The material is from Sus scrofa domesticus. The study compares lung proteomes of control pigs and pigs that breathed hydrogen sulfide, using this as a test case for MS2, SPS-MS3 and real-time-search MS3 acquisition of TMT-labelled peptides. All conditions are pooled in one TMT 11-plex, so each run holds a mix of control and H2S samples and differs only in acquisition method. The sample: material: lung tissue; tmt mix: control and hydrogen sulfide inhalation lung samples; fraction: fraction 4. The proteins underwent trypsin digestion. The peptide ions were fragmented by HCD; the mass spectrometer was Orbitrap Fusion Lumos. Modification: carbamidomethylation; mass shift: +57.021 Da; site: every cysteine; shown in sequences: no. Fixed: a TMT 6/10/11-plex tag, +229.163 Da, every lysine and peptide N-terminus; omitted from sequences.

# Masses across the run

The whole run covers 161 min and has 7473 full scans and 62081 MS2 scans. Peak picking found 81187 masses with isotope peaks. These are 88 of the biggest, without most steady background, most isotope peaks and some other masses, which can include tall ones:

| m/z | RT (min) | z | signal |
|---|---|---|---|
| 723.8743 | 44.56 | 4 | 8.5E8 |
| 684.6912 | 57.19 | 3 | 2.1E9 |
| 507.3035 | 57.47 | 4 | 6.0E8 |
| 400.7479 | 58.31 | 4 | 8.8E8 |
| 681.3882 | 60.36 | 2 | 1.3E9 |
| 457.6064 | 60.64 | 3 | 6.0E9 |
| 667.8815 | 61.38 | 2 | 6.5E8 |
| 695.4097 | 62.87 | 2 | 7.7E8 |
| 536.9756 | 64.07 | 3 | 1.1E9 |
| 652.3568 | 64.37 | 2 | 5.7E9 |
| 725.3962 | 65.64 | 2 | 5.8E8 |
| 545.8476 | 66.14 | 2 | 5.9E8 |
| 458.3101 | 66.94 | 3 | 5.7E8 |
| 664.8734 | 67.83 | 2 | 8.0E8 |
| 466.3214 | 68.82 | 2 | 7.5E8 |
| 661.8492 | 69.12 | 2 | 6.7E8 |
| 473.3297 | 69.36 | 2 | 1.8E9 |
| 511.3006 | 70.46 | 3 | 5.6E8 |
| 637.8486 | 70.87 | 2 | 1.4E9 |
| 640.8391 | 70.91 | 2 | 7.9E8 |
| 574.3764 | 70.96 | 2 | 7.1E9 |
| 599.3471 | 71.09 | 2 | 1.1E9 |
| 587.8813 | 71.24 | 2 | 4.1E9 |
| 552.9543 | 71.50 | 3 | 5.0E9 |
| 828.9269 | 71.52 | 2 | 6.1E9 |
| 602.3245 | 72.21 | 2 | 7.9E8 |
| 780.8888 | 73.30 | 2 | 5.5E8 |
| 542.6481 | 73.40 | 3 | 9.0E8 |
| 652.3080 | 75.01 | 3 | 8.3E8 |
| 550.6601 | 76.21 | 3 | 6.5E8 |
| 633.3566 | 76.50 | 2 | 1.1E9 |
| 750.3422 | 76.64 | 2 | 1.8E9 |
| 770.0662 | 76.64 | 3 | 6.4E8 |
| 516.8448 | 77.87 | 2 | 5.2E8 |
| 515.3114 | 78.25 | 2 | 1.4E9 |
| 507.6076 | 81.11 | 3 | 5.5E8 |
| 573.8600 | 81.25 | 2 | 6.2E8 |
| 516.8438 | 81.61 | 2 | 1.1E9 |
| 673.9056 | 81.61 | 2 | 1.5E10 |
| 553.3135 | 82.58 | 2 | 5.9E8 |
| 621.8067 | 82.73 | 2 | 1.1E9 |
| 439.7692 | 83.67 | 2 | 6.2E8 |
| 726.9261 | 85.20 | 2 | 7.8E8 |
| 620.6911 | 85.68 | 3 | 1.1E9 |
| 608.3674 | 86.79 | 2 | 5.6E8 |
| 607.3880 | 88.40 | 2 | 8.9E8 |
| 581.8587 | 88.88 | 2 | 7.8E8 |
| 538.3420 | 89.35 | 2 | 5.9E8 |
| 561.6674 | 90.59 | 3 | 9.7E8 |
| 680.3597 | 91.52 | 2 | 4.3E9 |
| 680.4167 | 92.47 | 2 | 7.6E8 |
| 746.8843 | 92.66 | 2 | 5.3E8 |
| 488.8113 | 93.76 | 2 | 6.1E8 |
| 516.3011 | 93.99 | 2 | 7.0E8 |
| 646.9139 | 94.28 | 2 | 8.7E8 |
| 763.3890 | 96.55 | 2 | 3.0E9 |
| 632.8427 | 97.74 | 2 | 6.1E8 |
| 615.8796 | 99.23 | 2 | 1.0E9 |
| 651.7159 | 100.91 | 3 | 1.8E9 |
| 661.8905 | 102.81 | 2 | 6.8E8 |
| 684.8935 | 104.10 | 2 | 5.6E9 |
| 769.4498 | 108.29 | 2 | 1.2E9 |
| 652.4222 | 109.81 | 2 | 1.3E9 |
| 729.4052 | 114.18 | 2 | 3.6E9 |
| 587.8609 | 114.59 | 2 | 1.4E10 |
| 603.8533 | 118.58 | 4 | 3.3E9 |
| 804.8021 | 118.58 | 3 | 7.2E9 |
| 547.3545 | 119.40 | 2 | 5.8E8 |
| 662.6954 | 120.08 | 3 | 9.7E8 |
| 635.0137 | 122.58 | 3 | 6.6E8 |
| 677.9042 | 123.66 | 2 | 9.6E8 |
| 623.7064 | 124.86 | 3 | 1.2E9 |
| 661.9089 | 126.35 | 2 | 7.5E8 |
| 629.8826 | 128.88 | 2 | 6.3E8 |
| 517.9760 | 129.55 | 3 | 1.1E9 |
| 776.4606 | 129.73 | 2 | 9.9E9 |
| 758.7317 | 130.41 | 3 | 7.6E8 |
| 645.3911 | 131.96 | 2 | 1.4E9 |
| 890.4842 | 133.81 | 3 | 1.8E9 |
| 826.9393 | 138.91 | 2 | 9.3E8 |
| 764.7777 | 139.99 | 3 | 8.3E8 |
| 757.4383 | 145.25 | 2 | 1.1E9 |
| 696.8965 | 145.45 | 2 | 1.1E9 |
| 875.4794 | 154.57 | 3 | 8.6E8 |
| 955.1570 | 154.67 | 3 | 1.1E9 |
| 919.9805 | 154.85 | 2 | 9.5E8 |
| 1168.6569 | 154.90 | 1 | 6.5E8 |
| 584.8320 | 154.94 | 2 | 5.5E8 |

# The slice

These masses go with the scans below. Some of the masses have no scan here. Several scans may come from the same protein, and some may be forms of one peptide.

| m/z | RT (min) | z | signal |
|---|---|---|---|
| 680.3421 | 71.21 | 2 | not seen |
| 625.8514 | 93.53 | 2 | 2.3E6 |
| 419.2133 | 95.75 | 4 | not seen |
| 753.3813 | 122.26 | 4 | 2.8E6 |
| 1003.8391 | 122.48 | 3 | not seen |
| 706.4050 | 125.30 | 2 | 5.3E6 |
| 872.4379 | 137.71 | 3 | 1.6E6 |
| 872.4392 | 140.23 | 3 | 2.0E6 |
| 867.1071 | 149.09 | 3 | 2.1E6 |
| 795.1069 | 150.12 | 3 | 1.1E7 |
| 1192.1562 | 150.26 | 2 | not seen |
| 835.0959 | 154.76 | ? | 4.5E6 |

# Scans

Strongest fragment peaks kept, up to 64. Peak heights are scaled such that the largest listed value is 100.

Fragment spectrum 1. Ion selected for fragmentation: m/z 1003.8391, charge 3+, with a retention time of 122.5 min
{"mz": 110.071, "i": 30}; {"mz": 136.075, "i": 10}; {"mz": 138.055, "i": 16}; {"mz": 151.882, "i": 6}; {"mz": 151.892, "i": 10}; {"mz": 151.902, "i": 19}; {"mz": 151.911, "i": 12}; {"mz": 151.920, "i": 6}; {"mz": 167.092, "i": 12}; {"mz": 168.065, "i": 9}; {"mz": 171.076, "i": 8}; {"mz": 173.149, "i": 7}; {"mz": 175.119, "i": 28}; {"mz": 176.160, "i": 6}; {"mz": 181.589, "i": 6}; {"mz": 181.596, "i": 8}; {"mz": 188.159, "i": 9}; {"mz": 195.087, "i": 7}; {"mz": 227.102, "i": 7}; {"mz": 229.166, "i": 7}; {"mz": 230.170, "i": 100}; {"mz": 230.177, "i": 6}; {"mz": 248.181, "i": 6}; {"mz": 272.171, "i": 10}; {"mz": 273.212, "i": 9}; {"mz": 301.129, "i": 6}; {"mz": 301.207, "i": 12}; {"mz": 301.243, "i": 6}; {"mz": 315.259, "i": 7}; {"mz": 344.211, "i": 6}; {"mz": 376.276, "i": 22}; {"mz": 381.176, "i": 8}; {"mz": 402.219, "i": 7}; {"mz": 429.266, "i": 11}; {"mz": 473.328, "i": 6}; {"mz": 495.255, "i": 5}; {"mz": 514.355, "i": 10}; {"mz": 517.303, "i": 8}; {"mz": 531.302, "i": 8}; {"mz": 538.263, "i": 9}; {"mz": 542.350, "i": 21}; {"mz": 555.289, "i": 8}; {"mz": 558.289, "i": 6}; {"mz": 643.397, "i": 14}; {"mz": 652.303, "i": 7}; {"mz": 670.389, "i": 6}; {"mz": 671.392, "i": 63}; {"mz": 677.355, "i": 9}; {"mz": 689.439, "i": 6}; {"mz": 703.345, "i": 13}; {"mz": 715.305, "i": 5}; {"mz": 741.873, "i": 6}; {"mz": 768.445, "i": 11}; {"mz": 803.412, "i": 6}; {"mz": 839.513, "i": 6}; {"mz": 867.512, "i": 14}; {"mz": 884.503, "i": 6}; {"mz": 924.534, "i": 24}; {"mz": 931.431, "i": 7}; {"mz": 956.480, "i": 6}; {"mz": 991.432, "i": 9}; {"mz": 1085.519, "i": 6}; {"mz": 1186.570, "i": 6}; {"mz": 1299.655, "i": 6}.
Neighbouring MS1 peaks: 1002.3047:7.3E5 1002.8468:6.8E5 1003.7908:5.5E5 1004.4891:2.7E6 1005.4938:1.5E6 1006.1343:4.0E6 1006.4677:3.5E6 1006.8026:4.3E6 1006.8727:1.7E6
Candidates:
#1 AAGLEPVGHYEEVELTETSVNPGPER (confidence 99%)
From: Ribosomal protein S6 kinase beta-2 (A0A4X1T266)
Fragment ions: 110.07 immonium H; 136.08 immonium Y; 167.09 int(GH-CO); 175.12 y1; 195.09 int(GH); 227.10 int(EP); 230.17 cleaved tag; 273.21 a1; 301.13 int(HY); 301.21 b1; 381.18 int(PGPE); 429.27 b3; 514.36 a4; 531.30 b9^2+; 538.26 y5-NH3; 542.35 b4; 555.29 y5; 643.40 a5; 652.30 y6-NH3; 671.39 b5; 677.36 b11^2+; 741.87 b12^2+; 768.45 b6; 867.51 b7; 924.53 b8; 956.48 y9; 1085.52 y10; 1186.57 y11; 1299.66 y12

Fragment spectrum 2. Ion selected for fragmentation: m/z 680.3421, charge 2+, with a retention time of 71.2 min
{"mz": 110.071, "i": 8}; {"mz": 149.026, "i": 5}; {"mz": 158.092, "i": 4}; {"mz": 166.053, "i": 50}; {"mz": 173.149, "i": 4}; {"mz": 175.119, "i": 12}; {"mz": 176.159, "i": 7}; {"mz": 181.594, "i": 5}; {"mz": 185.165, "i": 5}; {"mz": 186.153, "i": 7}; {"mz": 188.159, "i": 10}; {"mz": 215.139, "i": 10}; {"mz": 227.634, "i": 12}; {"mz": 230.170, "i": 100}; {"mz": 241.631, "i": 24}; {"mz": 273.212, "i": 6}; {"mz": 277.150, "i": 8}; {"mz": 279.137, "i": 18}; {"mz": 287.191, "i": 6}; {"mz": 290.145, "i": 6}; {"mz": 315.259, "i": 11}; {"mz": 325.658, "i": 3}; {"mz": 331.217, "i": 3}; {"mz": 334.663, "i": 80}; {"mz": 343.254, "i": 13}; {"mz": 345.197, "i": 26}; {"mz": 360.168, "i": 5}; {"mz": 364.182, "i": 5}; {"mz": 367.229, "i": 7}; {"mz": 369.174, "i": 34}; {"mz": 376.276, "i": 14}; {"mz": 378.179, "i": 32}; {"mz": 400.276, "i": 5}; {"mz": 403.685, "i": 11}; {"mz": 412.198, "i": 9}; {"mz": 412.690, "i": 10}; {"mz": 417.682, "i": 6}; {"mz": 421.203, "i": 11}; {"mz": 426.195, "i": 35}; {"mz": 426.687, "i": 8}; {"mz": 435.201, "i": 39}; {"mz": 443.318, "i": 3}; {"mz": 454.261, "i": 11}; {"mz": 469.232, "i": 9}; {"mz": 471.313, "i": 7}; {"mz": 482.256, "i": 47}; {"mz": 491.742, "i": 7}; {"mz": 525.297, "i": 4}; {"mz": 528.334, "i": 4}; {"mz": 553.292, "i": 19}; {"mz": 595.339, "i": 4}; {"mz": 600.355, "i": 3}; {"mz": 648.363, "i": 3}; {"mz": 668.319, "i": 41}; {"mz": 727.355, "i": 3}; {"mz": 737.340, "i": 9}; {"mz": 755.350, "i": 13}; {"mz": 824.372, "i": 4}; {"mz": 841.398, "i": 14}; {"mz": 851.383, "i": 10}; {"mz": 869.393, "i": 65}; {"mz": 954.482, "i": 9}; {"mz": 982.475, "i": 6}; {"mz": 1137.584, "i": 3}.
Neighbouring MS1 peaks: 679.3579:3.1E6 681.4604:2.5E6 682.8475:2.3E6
Candidates:
#1 DHADSNIVIM[+15.9949] (confidence 99%)
From: Ras-related protein Rab-11A (RAB11A, Q52NJ1)
Fragment ions: 110.07 immonium H; 166.05 y1; 215.14 y2-CH4SO; 230.17 cleaved tag; 279.14 y2; 345.20 b1; 369.17 b5-H2O^2+; 378.18 b5^2+; 426.20 b6-H2O^2+; 426.69 b6-NH3^2+; 435.20 b6^2+; 454.26 a2; 482.26 b2; 491.74 b7^2+; 525.30 a3; 553.29 b3; 668.32 b4; 727.36 a5; 737.34 b5-H2O; 755.35 b5; 841.40 a6; 851.38 b6-H2O; 869.39 b6; 954.48 a7; 982.48 b7

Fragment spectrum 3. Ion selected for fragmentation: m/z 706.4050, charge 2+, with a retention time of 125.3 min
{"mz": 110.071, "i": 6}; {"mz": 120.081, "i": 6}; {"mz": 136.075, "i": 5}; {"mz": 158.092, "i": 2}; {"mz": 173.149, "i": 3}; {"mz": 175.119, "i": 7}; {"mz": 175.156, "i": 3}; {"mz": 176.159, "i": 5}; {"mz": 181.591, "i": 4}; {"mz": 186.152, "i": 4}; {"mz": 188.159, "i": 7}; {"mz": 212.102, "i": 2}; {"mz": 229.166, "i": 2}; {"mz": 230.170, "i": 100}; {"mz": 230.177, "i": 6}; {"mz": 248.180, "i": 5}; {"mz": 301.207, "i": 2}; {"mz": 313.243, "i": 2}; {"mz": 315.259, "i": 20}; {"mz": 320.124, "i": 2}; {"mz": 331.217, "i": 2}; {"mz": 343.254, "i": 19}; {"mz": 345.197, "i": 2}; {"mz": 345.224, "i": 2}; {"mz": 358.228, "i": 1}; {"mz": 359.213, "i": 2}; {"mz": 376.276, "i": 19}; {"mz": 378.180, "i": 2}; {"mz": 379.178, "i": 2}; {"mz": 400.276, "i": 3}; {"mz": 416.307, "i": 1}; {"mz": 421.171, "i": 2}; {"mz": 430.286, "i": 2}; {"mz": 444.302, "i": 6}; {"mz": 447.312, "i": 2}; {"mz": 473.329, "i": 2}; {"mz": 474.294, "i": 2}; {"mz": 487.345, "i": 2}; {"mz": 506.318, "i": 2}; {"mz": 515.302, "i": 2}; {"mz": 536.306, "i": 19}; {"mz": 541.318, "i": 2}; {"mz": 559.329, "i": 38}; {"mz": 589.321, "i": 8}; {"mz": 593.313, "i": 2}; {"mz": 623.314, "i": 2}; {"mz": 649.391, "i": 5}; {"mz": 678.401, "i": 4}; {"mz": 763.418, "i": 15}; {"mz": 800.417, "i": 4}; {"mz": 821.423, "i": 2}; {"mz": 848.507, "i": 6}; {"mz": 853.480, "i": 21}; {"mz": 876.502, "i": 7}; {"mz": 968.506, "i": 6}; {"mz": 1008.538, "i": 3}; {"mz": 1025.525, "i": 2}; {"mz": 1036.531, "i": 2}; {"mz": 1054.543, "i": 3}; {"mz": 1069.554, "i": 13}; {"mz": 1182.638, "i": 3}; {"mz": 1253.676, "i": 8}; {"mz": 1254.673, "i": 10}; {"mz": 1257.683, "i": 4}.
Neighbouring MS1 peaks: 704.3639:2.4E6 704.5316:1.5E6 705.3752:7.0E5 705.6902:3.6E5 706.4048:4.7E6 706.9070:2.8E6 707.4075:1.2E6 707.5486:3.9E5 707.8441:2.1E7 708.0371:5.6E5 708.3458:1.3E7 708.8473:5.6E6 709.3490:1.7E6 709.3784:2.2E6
Candidates:
#1 LTDFGLCK (confidence 75%)
#2 ITDFGLCK (confidence 20%)
From: Ribosomal protein S6 kinase beta-2 (A0A4X1T266)
Fragment ions for the first candidate: 120.08 immonium F; 230.17 cleaved tag; 315.26 a1; 320.12 int(DFG); 343.25 b1; 345.20 y4-NH3^2+; 376.28 y1; 416.31 a2; 421.17 int(TDFG); 444.30 b2; 536.31 y2; 541.32 b3-H2O; 559.33 b3; 649.39 y3; 763.42 b5; 848.51 a6; 853.48 y5; 876.50 b6; 968.51 y6; 1008.54 a7; 1036.53 b7; 1069.55 y7

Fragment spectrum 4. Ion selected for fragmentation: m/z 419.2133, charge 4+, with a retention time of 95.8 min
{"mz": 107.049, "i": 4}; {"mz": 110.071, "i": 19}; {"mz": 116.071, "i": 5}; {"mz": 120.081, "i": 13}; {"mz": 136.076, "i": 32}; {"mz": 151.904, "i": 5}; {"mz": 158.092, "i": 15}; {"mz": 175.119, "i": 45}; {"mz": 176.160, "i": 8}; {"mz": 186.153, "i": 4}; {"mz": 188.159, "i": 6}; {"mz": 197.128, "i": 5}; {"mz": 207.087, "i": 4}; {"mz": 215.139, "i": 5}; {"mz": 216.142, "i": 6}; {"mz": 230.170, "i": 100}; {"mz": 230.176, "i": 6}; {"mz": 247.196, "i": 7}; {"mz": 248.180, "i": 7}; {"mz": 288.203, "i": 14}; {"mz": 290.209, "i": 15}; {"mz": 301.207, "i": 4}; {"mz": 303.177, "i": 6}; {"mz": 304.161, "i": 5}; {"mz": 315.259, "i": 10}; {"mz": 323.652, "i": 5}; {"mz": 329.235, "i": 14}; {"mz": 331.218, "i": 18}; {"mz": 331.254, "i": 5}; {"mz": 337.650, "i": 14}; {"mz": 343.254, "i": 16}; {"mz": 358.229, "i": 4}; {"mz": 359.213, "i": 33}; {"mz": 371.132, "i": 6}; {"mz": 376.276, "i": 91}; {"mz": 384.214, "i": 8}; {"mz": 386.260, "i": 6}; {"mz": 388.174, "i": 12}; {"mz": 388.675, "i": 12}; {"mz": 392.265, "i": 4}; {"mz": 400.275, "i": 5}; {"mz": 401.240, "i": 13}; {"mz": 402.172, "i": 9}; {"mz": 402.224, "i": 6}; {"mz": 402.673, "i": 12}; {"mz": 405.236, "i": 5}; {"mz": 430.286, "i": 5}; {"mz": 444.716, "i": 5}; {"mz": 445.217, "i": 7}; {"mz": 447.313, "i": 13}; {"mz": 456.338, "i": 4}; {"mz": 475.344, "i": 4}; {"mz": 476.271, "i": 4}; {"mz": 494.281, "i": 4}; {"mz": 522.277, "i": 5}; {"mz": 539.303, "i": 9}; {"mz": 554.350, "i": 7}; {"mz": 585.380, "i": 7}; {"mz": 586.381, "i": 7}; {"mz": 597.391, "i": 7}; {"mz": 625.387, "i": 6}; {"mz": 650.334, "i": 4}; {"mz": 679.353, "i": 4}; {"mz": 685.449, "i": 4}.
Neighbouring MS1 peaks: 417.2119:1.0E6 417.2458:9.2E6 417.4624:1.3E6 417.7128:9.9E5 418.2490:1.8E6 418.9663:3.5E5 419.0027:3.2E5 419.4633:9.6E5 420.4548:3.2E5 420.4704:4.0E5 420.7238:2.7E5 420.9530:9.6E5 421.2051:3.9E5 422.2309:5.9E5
Candidates: no confident match

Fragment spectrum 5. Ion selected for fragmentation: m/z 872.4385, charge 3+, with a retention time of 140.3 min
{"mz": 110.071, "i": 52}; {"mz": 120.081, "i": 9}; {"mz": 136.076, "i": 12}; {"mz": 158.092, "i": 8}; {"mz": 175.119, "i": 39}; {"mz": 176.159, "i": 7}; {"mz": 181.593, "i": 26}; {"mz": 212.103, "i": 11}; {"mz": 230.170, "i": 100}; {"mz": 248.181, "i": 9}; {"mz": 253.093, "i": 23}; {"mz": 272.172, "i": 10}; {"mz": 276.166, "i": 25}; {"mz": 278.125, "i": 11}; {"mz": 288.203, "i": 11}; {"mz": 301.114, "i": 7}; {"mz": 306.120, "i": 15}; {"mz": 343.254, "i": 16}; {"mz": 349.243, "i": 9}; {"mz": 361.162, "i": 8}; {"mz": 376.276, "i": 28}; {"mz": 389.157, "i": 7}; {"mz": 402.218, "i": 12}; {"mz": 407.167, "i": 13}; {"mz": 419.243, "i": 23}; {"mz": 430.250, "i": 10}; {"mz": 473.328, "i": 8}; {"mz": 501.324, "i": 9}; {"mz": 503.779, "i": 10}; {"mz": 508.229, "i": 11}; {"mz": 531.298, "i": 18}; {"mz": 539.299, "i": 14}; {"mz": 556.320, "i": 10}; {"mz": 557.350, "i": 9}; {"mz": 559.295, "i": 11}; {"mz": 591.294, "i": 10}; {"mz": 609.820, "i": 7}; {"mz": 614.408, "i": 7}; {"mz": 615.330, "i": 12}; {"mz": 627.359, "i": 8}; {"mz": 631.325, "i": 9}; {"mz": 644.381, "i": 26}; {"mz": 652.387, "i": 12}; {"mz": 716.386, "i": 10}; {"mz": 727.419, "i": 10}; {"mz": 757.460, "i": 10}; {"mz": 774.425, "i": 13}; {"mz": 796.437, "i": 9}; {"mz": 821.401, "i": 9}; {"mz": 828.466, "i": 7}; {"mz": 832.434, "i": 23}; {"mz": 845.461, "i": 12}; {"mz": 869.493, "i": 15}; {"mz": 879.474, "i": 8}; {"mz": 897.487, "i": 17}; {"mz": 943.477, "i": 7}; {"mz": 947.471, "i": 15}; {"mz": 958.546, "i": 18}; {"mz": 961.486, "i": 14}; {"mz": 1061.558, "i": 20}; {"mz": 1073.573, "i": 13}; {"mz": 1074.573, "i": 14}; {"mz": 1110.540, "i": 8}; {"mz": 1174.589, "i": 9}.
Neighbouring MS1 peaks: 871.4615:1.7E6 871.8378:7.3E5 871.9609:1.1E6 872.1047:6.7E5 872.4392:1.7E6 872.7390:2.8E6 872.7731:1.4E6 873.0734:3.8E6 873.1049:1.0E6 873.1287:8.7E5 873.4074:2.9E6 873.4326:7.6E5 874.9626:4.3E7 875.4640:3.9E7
Candidates:
#1 PM[+15.9949]EISGTHTEINLDNAIDMIR (confidence 75%)
#2 P[+15.9949]MEISGTHTEINLDNAIDMIR (confidence 15%)
From: NAD(P) transhydrogenase, mitochondrial (NNT, A0A8D0XT88)
Fragment ions for the first candidate: 110.07 immonium H; 158.09 y1-NH3; 175.12 y1; 230.17 cleaved tag; 288.20 y2; 301.11 int(DNA); 402.22 y3-NH3; 419.24 y3; 539.30 b3-CH4SO; 591.29 b9-H2O^2+; 652.39 b4-CH4SO; 716.39 b4; 796.44 b6-CH4SO; 832.43 y7; 897.49 b7-CH4SO; 943.48 b7-H2O; 961.49 b7; 1174.59 y10

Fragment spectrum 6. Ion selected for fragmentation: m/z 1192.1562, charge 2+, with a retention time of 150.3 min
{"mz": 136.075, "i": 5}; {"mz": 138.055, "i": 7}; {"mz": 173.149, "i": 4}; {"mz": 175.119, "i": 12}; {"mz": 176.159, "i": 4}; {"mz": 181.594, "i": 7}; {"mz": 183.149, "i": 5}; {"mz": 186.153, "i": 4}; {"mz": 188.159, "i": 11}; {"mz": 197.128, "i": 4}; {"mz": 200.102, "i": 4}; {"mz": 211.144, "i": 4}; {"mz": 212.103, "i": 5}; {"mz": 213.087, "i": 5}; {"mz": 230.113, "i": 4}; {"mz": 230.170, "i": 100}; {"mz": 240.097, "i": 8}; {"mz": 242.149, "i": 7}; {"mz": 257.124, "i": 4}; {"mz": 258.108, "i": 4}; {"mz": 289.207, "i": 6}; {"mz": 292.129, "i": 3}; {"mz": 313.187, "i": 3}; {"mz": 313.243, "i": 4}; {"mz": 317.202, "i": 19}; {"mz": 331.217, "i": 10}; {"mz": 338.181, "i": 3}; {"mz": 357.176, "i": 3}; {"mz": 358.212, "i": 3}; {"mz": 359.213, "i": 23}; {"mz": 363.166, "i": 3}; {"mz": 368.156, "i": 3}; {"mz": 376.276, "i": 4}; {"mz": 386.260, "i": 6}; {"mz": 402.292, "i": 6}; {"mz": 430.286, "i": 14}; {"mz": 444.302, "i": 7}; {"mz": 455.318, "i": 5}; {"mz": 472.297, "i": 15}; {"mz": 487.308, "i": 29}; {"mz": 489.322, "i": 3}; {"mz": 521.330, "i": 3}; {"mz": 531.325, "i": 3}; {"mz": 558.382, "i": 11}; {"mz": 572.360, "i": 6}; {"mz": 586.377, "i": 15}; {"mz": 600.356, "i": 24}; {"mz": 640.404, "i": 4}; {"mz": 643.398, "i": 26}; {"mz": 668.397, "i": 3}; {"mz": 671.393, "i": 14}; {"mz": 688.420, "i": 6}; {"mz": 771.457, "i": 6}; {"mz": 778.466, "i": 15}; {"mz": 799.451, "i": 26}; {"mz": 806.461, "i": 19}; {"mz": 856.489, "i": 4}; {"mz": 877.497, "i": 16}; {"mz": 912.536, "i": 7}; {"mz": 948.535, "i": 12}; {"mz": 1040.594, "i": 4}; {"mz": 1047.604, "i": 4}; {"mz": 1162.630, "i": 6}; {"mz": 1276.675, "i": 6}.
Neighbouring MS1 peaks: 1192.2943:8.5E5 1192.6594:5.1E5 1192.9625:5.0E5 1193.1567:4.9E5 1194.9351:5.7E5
Candidates:
#1 SLGVGYAAVDNPIFYKPN (confidence 99%)
From: NAD(P) transhydrogenase, mitochondrial (NNT, A0A8D0XT88)
Fragment ions: 136.08 immonium Y; 212.10 y2-H2O; 213.09 y2-NH3; 230.11 y2; 230.17 cleaved tag; 242.15 int(AAV); 289.21 a1; 292.13 int(GYA); 317.20 b1; 357.18 int(AAVD); 358.21 int(PIF); 363.17 int(GYAA); 402.29 a2; 430.29 b2; 487.31 b3; 558.38 a4; 586.38 b4; 643.40 b5; 668.40 int(FYK); 778.47 a6; 806.46 b6; 877.50 b7; 948.54 b8; 1047.60 b9; 1162.63 b10; 1276.68 b11

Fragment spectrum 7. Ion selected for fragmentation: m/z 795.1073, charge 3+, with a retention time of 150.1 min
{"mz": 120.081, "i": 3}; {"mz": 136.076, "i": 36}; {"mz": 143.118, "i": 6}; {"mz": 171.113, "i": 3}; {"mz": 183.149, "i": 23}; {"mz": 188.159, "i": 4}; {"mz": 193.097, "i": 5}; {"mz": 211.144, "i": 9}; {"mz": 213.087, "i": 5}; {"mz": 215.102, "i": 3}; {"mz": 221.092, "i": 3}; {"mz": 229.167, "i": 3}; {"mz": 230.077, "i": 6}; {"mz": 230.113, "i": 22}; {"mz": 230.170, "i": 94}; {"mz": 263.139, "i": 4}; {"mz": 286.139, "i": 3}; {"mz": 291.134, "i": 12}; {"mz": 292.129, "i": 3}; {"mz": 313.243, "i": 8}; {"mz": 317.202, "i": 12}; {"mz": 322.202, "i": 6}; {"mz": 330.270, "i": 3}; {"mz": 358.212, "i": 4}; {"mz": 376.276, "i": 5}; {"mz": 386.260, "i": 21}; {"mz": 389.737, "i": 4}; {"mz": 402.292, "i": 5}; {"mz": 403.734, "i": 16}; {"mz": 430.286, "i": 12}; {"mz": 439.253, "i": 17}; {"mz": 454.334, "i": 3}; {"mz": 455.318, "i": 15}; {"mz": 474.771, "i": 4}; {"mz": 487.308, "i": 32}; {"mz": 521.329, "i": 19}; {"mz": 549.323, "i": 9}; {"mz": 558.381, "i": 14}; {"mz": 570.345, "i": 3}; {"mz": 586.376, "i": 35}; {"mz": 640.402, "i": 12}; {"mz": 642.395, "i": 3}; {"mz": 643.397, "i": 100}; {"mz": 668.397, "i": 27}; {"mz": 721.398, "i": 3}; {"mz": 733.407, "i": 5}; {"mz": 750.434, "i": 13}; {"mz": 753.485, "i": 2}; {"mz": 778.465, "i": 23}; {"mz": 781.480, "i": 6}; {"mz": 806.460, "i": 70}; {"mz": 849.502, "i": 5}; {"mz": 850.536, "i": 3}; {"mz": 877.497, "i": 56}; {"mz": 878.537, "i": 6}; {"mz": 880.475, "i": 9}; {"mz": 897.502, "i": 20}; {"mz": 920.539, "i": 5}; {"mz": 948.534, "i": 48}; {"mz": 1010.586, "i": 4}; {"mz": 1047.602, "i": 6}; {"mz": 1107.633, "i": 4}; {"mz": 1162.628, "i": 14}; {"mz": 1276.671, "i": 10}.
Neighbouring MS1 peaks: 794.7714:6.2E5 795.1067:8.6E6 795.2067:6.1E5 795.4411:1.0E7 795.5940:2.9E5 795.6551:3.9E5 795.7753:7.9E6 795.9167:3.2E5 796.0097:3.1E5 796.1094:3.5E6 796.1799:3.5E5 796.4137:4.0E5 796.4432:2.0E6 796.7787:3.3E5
The same neutral mass as scan 6, at another charge and at about the same time. Shared peaks include that scan's b5, b6, b7, b8, b9, b10, b11 and y2.
Candidates:
#1 SLGVGYAAVDNPIFYKPN (confidence 99%)
From: NAD(P) transhydrogenase, mitochondrial (NNT, A0A8D0XT88)
Fragment ions: 120.08 immonium F; 136.08 immonium Y; 143.12 int(LG-CO); 171.11 int(LG); 183.15 int(PI-CO); 193.10 int(GY-CO); 211.14 int(PI); 213.09 y2-NH3; 215.10 int(VD); 221.09 int(GY); 230.08 int(DN); 230.11 y2; 230.17 cleaved tag; 286.14 int(AVD); 292.13 int(GYA); 317.20 b1; 358.21 int(PIF); 402.29 a2; 430.29 b2; 455.32 int(KP); 487.31 b3; 521.33 int(YK); 558.38 a4; 570.35 y3-NH3; 586.38 b4; 643.40 b5; 668.40 int(FYK); 733.41 y4-NH3; 750.43 y4; 778.47 a6; 781.48 int(IFYK); 806.46 b6; 849.50 a7; 877.50 b7; 878.54 int(PIFYK); 880.48 y5-NH3; 897.50 y5; 920.54 a8; 948.53 b8; 1010.59 y6; 1047.60 b9; 1107.63 y7; 1162.63 b10; 1276.67 b11

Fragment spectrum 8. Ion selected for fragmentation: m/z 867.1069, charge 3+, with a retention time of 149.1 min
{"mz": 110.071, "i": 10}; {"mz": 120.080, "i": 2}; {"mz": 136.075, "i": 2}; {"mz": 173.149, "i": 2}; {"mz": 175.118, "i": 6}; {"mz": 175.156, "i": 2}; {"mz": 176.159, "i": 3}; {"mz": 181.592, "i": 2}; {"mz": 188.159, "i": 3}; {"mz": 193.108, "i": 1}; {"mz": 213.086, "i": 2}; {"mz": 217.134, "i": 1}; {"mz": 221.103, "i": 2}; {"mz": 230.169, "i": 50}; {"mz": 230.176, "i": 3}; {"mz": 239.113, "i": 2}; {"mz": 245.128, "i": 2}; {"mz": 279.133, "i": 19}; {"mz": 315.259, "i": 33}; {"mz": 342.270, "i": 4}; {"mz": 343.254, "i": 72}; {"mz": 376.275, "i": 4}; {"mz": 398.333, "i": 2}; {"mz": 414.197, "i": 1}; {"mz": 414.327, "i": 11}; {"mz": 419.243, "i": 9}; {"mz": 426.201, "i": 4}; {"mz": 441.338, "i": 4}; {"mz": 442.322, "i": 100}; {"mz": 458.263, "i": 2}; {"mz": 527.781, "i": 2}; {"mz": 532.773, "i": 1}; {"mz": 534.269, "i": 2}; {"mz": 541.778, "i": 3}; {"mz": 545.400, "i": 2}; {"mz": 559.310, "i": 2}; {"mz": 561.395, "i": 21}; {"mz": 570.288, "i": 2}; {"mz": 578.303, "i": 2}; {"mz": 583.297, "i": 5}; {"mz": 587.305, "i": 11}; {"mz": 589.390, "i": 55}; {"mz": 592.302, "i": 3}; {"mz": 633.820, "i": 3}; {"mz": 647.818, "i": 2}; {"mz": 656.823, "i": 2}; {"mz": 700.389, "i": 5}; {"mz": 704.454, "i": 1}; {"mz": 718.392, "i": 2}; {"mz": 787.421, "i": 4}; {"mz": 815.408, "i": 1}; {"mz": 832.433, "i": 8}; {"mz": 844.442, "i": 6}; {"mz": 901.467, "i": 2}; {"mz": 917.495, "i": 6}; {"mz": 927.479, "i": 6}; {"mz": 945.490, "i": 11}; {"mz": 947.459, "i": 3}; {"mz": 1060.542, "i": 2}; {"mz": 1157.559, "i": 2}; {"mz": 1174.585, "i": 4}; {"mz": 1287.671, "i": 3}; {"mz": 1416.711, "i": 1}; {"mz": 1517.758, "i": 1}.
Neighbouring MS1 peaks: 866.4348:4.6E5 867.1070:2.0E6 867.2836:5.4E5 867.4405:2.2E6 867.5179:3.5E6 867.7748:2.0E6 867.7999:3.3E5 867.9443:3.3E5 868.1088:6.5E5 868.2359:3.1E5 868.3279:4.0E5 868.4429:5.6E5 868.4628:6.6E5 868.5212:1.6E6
Candidates:
#1 PMEISGTHTEINLDNAIDMIR (confidence 99%)
From: NAD(P) transhydrogenase, mitochondrial (NNT, A0A8D0XT88)
Fragment ions: 110.07 immonium H; 175.12 y1; 230.17 cleaved tag; 414.20 int(LDNA); 419.24 y3; 458.26 b2; 532.77 b8-H2O^2+; 534.27 y4; 541.78 b8^2+; 559.31 a3; 583.30 b9-H2O^2+; 587.31 b3; 592.30 b9^2+; 647.82 b10-H2O^2+; 656.82 b10^2+; 700.39 b4; 718.39 y6; 787.42 b5; 815.41 y7-NH3; 832.43 y7; 844.44 b6; 917.50 a7; 927.48 b7-H2O; 945.49 b7; 947.46 y8; 1060.54 y9; 1157.56 y10-NH3; 1174.59 y10; 1287.67 y11; 1416.71 y12; 1517.76 y13

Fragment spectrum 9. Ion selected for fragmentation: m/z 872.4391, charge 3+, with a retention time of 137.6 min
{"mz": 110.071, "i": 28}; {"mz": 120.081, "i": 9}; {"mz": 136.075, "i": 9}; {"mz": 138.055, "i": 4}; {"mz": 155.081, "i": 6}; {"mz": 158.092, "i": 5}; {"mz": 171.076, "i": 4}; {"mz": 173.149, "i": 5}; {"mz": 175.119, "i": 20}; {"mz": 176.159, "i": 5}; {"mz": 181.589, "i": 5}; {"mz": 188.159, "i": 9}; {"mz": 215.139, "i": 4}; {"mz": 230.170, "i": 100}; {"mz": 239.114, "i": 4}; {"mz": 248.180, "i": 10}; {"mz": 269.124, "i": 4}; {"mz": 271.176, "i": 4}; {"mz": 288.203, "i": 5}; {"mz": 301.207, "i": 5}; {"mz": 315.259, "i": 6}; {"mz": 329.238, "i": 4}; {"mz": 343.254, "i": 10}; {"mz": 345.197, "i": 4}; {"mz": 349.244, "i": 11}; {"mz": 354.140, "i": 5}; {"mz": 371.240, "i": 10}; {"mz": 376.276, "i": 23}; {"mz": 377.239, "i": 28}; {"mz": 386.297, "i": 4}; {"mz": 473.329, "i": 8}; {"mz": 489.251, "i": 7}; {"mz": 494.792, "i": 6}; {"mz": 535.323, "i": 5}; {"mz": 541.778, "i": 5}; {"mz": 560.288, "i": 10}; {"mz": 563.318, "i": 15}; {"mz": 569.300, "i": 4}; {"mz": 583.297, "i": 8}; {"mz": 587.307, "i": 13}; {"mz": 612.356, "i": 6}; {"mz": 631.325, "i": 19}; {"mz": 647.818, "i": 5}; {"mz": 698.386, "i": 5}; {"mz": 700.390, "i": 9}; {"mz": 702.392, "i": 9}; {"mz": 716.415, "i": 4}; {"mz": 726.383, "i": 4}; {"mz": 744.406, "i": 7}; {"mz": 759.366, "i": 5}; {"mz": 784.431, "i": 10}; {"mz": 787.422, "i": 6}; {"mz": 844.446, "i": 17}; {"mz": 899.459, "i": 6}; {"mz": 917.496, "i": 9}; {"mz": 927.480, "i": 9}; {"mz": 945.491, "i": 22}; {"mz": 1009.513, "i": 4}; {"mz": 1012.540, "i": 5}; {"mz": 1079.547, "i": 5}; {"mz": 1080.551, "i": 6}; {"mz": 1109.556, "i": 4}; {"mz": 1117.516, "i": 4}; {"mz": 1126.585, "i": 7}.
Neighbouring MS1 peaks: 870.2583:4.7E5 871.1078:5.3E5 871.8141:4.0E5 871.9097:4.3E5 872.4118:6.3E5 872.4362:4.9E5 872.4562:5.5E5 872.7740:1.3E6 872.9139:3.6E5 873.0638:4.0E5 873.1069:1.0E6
Compared with scan 8, this peptide measures about 16.00 Da heavier. Recurring here: that scan's b3, b4, b5, b6, b7, b8^2+ and y1.
Candidates:
#1 PMEISGTHTEINLDNAIDM[+15.9949]IR (confidence 90%)
From: NAD(P) transhydrogenase, mitochondrial (NNT, A0A8D0XT88)
Fragment ions: 110.07 immonium H; 158.09 y1-NH3; 175.12 y1; 230.17 cleaved tag; 271.18 y2-NH3; 288.20 y2; 371.24 y3-CH4SO; 541.78 b8^2+; 569.30 b3-H2O; 583.30 b9-H2O^2+; 587.31 b3; 647.82 b10-H2O^2+; 700.39 b4; 784.43 y7-CH4SO; 787.42 b5; 844.45 b6; 899.46 y8-CH4SO; 917.50 a7; 927.48 b7-H2O; 945.49 b7; 1012.54 y9-CH4SO; 1126.59 y10-CH4SO

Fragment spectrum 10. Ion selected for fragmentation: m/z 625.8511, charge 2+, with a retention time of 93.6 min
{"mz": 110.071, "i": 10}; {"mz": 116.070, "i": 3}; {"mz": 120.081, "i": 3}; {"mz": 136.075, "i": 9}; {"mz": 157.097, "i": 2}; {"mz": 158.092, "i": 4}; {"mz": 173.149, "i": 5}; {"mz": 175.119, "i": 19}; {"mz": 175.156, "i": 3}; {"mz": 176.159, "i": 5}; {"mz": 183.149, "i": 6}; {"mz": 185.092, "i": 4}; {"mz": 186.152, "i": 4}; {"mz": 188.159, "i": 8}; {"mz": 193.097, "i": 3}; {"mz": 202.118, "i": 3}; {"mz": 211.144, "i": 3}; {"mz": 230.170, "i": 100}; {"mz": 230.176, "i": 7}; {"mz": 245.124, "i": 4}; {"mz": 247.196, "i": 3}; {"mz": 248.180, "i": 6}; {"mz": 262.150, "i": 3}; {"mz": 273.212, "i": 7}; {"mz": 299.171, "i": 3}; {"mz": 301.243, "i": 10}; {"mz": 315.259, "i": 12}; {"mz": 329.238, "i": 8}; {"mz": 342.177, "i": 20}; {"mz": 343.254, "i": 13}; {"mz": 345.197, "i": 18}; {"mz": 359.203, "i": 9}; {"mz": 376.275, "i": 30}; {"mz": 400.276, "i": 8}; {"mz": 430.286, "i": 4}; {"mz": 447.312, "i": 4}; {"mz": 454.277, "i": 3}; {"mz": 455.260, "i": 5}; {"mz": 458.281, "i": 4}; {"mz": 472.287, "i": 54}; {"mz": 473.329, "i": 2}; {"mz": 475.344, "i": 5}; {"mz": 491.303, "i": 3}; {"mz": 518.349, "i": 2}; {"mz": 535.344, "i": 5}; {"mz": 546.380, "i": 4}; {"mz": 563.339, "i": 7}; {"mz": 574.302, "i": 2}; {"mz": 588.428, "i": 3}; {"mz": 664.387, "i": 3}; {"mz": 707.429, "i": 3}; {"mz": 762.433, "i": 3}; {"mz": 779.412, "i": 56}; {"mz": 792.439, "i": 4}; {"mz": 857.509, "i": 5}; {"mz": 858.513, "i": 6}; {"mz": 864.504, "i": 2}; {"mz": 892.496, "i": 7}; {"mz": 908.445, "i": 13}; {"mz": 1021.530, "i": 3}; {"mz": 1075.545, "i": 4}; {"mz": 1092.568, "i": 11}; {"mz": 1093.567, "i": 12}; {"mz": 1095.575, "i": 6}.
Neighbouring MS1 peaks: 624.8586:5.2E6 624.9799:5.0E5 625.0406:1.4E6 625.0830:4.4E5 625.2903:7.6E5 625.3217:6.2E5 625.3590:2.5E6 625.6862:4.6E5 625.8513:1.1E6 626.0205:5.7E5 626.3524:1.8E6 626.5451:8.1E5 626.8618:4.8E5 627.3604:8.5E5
Candidates:
#1 IGYTDLPSR (confidence 99%)
From: NAD(P) transhydrogenase, mitochondrial (NNT, A0A8D0XT88)
Fragment ions: 136.08 immonium Y; 157.10 int(PS-CO); 158.09 y1-NH3; 175.12 y1; 183.15 int(LP-CO); 185.09 int(PS); 211.14 int(LP); 230.17 cleaved tag; 245.12 y2-NH3; 262.15 y2; 315.26 a1; 342.18 y3-NH3; 343.25 b1; 359.20 y3; 400.28 b2; 454.28 y4-H2O; 455.26 y4-NH3; 472.29 y4; 535.34 a3; 563.34 b3; 664.39 b4; 779.41 b5; 864.50 a6; 892.50 b6; 908.45 y8

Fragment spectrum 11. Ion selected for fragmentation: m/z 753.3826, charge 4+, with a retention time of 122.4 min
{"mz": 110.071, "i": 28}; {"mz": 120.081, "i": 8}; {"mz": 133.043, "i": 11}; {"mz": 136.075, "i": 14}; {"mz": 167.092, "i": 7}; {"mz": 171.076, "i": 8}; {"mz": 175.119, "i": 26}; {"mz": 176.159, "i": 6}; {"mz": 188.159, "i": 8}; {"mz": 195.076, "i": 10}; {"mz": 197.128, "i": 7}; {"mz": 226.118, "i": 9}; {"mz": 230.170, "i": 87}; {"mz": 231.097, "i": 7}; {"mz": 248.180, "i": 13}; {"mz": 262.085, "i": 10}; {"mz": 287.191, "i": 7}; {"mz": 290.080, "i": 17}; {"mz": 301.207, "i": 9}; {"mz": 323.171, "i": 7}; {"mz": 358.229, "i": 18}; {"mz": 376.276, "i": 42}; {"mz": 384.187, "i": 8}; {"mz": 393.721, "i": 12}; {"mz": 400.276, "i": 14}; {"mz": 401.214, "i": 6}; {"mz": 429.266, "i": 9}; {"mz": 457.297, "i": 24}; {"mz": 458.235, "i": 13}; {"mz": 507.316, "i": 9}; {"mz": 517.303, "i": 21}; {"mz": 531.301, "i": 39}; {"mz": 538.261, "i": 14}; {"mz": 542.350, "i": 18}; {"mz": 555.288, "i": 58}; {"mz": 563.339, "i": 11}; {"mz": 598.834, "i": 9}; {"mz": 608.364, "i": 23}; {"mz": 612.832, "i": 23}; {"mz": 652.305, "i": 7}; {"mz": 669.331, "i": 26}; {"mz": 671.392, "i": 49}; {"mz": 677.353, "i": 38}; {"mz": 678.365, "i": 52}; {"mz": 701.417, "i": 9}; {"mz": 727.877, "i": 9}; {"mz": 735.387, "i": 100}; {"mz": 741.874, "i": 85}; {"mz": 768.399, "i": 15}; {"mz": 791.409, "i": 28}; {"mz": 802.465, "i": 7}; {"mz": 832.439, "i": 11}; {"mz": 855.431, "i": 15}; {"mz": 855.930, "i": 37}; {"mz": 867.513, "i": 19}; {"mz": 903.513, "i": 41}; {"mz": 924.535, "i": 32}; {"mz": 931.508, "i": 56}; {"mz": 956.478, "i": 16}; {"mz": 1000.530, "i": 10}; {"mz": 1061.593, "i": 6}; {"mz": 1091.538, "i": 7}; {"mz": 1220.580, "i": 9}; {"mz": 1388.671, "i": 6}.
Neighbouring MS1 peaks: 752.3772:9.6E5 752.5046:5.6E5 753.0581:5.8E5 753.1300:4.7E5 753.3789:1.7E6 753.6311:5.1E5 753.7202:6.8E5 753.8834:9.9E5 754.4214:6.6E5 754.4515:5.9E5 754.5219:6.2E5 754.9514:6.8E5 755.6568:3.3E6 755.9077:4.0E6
Candidates:
#1 AAGLEPVGHYEEVELTETSVNPGPER isolated at M+1 (confidence 98%)
From: Ribosomal protein S6 kinase beta-2 (A0A4X1T266)
Fragment ions: 110.07 immonium H; 136.08 immonium Y; 175.12 y1; 197.13 int(PV); 230.17 cleaved tag; 231.10 int(TE); 301.21 b1; 384.19 y3-NH3; 401.21 y3; 429.27 b3; 458.24 y4; 531.30 b9^2+; 538.26 y5-NH3; 542.35 b4; 555.29 y5; 612.83 b10^2+; 652.31 y6-NH3; 669.33 y6; 671.39 b5; 677.35 b11^2+; 741.87 b12^2+; 768.40 y7; 791.41 b13^2+; 855.43 y8; 855.93 b14^2+; 867.51 b7; 924.54 b8; 956.48 y9; 1061.59 b9

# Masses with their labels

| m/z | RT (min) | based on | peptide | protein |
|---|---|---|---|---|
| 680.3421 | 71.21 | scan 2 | DHADSNIVIM[+15.9949] | RAB11A |
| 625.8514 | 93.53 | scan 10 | IGYTDLPSR | NNT |
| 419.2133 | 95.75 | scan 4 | not assigned | - |
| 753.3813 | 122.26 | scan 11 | AAGLEPVGHYEEVELTETSVNPGPER isolated at M+1 | Ribosomal protein S6 kinase beta-2 (A0A4X1T266) |
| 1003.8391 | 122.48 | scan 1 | AAGLEPVGHYEEVELTETSVNPGPER | Ribosomal protein S6 kinase beta-2 (A0A4X1T266) |
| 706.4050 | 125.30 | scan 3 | LTDFGLCK (I or L uncertain) | Ribosomal protein S6 kinase beta-2 (A0A4X1T266) |
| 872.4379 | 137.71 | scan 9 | PMEISGTHTEINLDNAIDM[+15.9949]IR | NNT |
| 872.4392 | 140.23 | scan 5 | PM[+15.9949]EISGTHTEINLDNAIDMIR (site uncertain) | NNT |
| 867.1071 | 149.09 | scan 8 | PMEISGTHTEINLDNAIDMIR | NNT |
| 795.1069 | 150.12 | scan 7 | SLGVGYAAVDNPIFYKPN | NNT |
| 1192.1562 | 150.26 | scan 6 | SLGVGYAAVDNPIFYKPN | NNT |
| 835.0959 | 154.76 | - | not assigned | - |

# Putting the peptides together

- Scans 1, 3 and 11: 2 peptides of Ribosomal protein S6 kinase beta-2 (A0A4X1T266). These scans cover residues 36-61 and 210-217 of its 512 residues.
- Scans 5, 6, 7, 8, 9 and 10: 3 peptides of NAD(P) transhydrogenase, mitochondrial (NNT, A0A8D0XT88). These scans cover residues 398-406, 929-949 and 1071-1088 of its 1113 residues.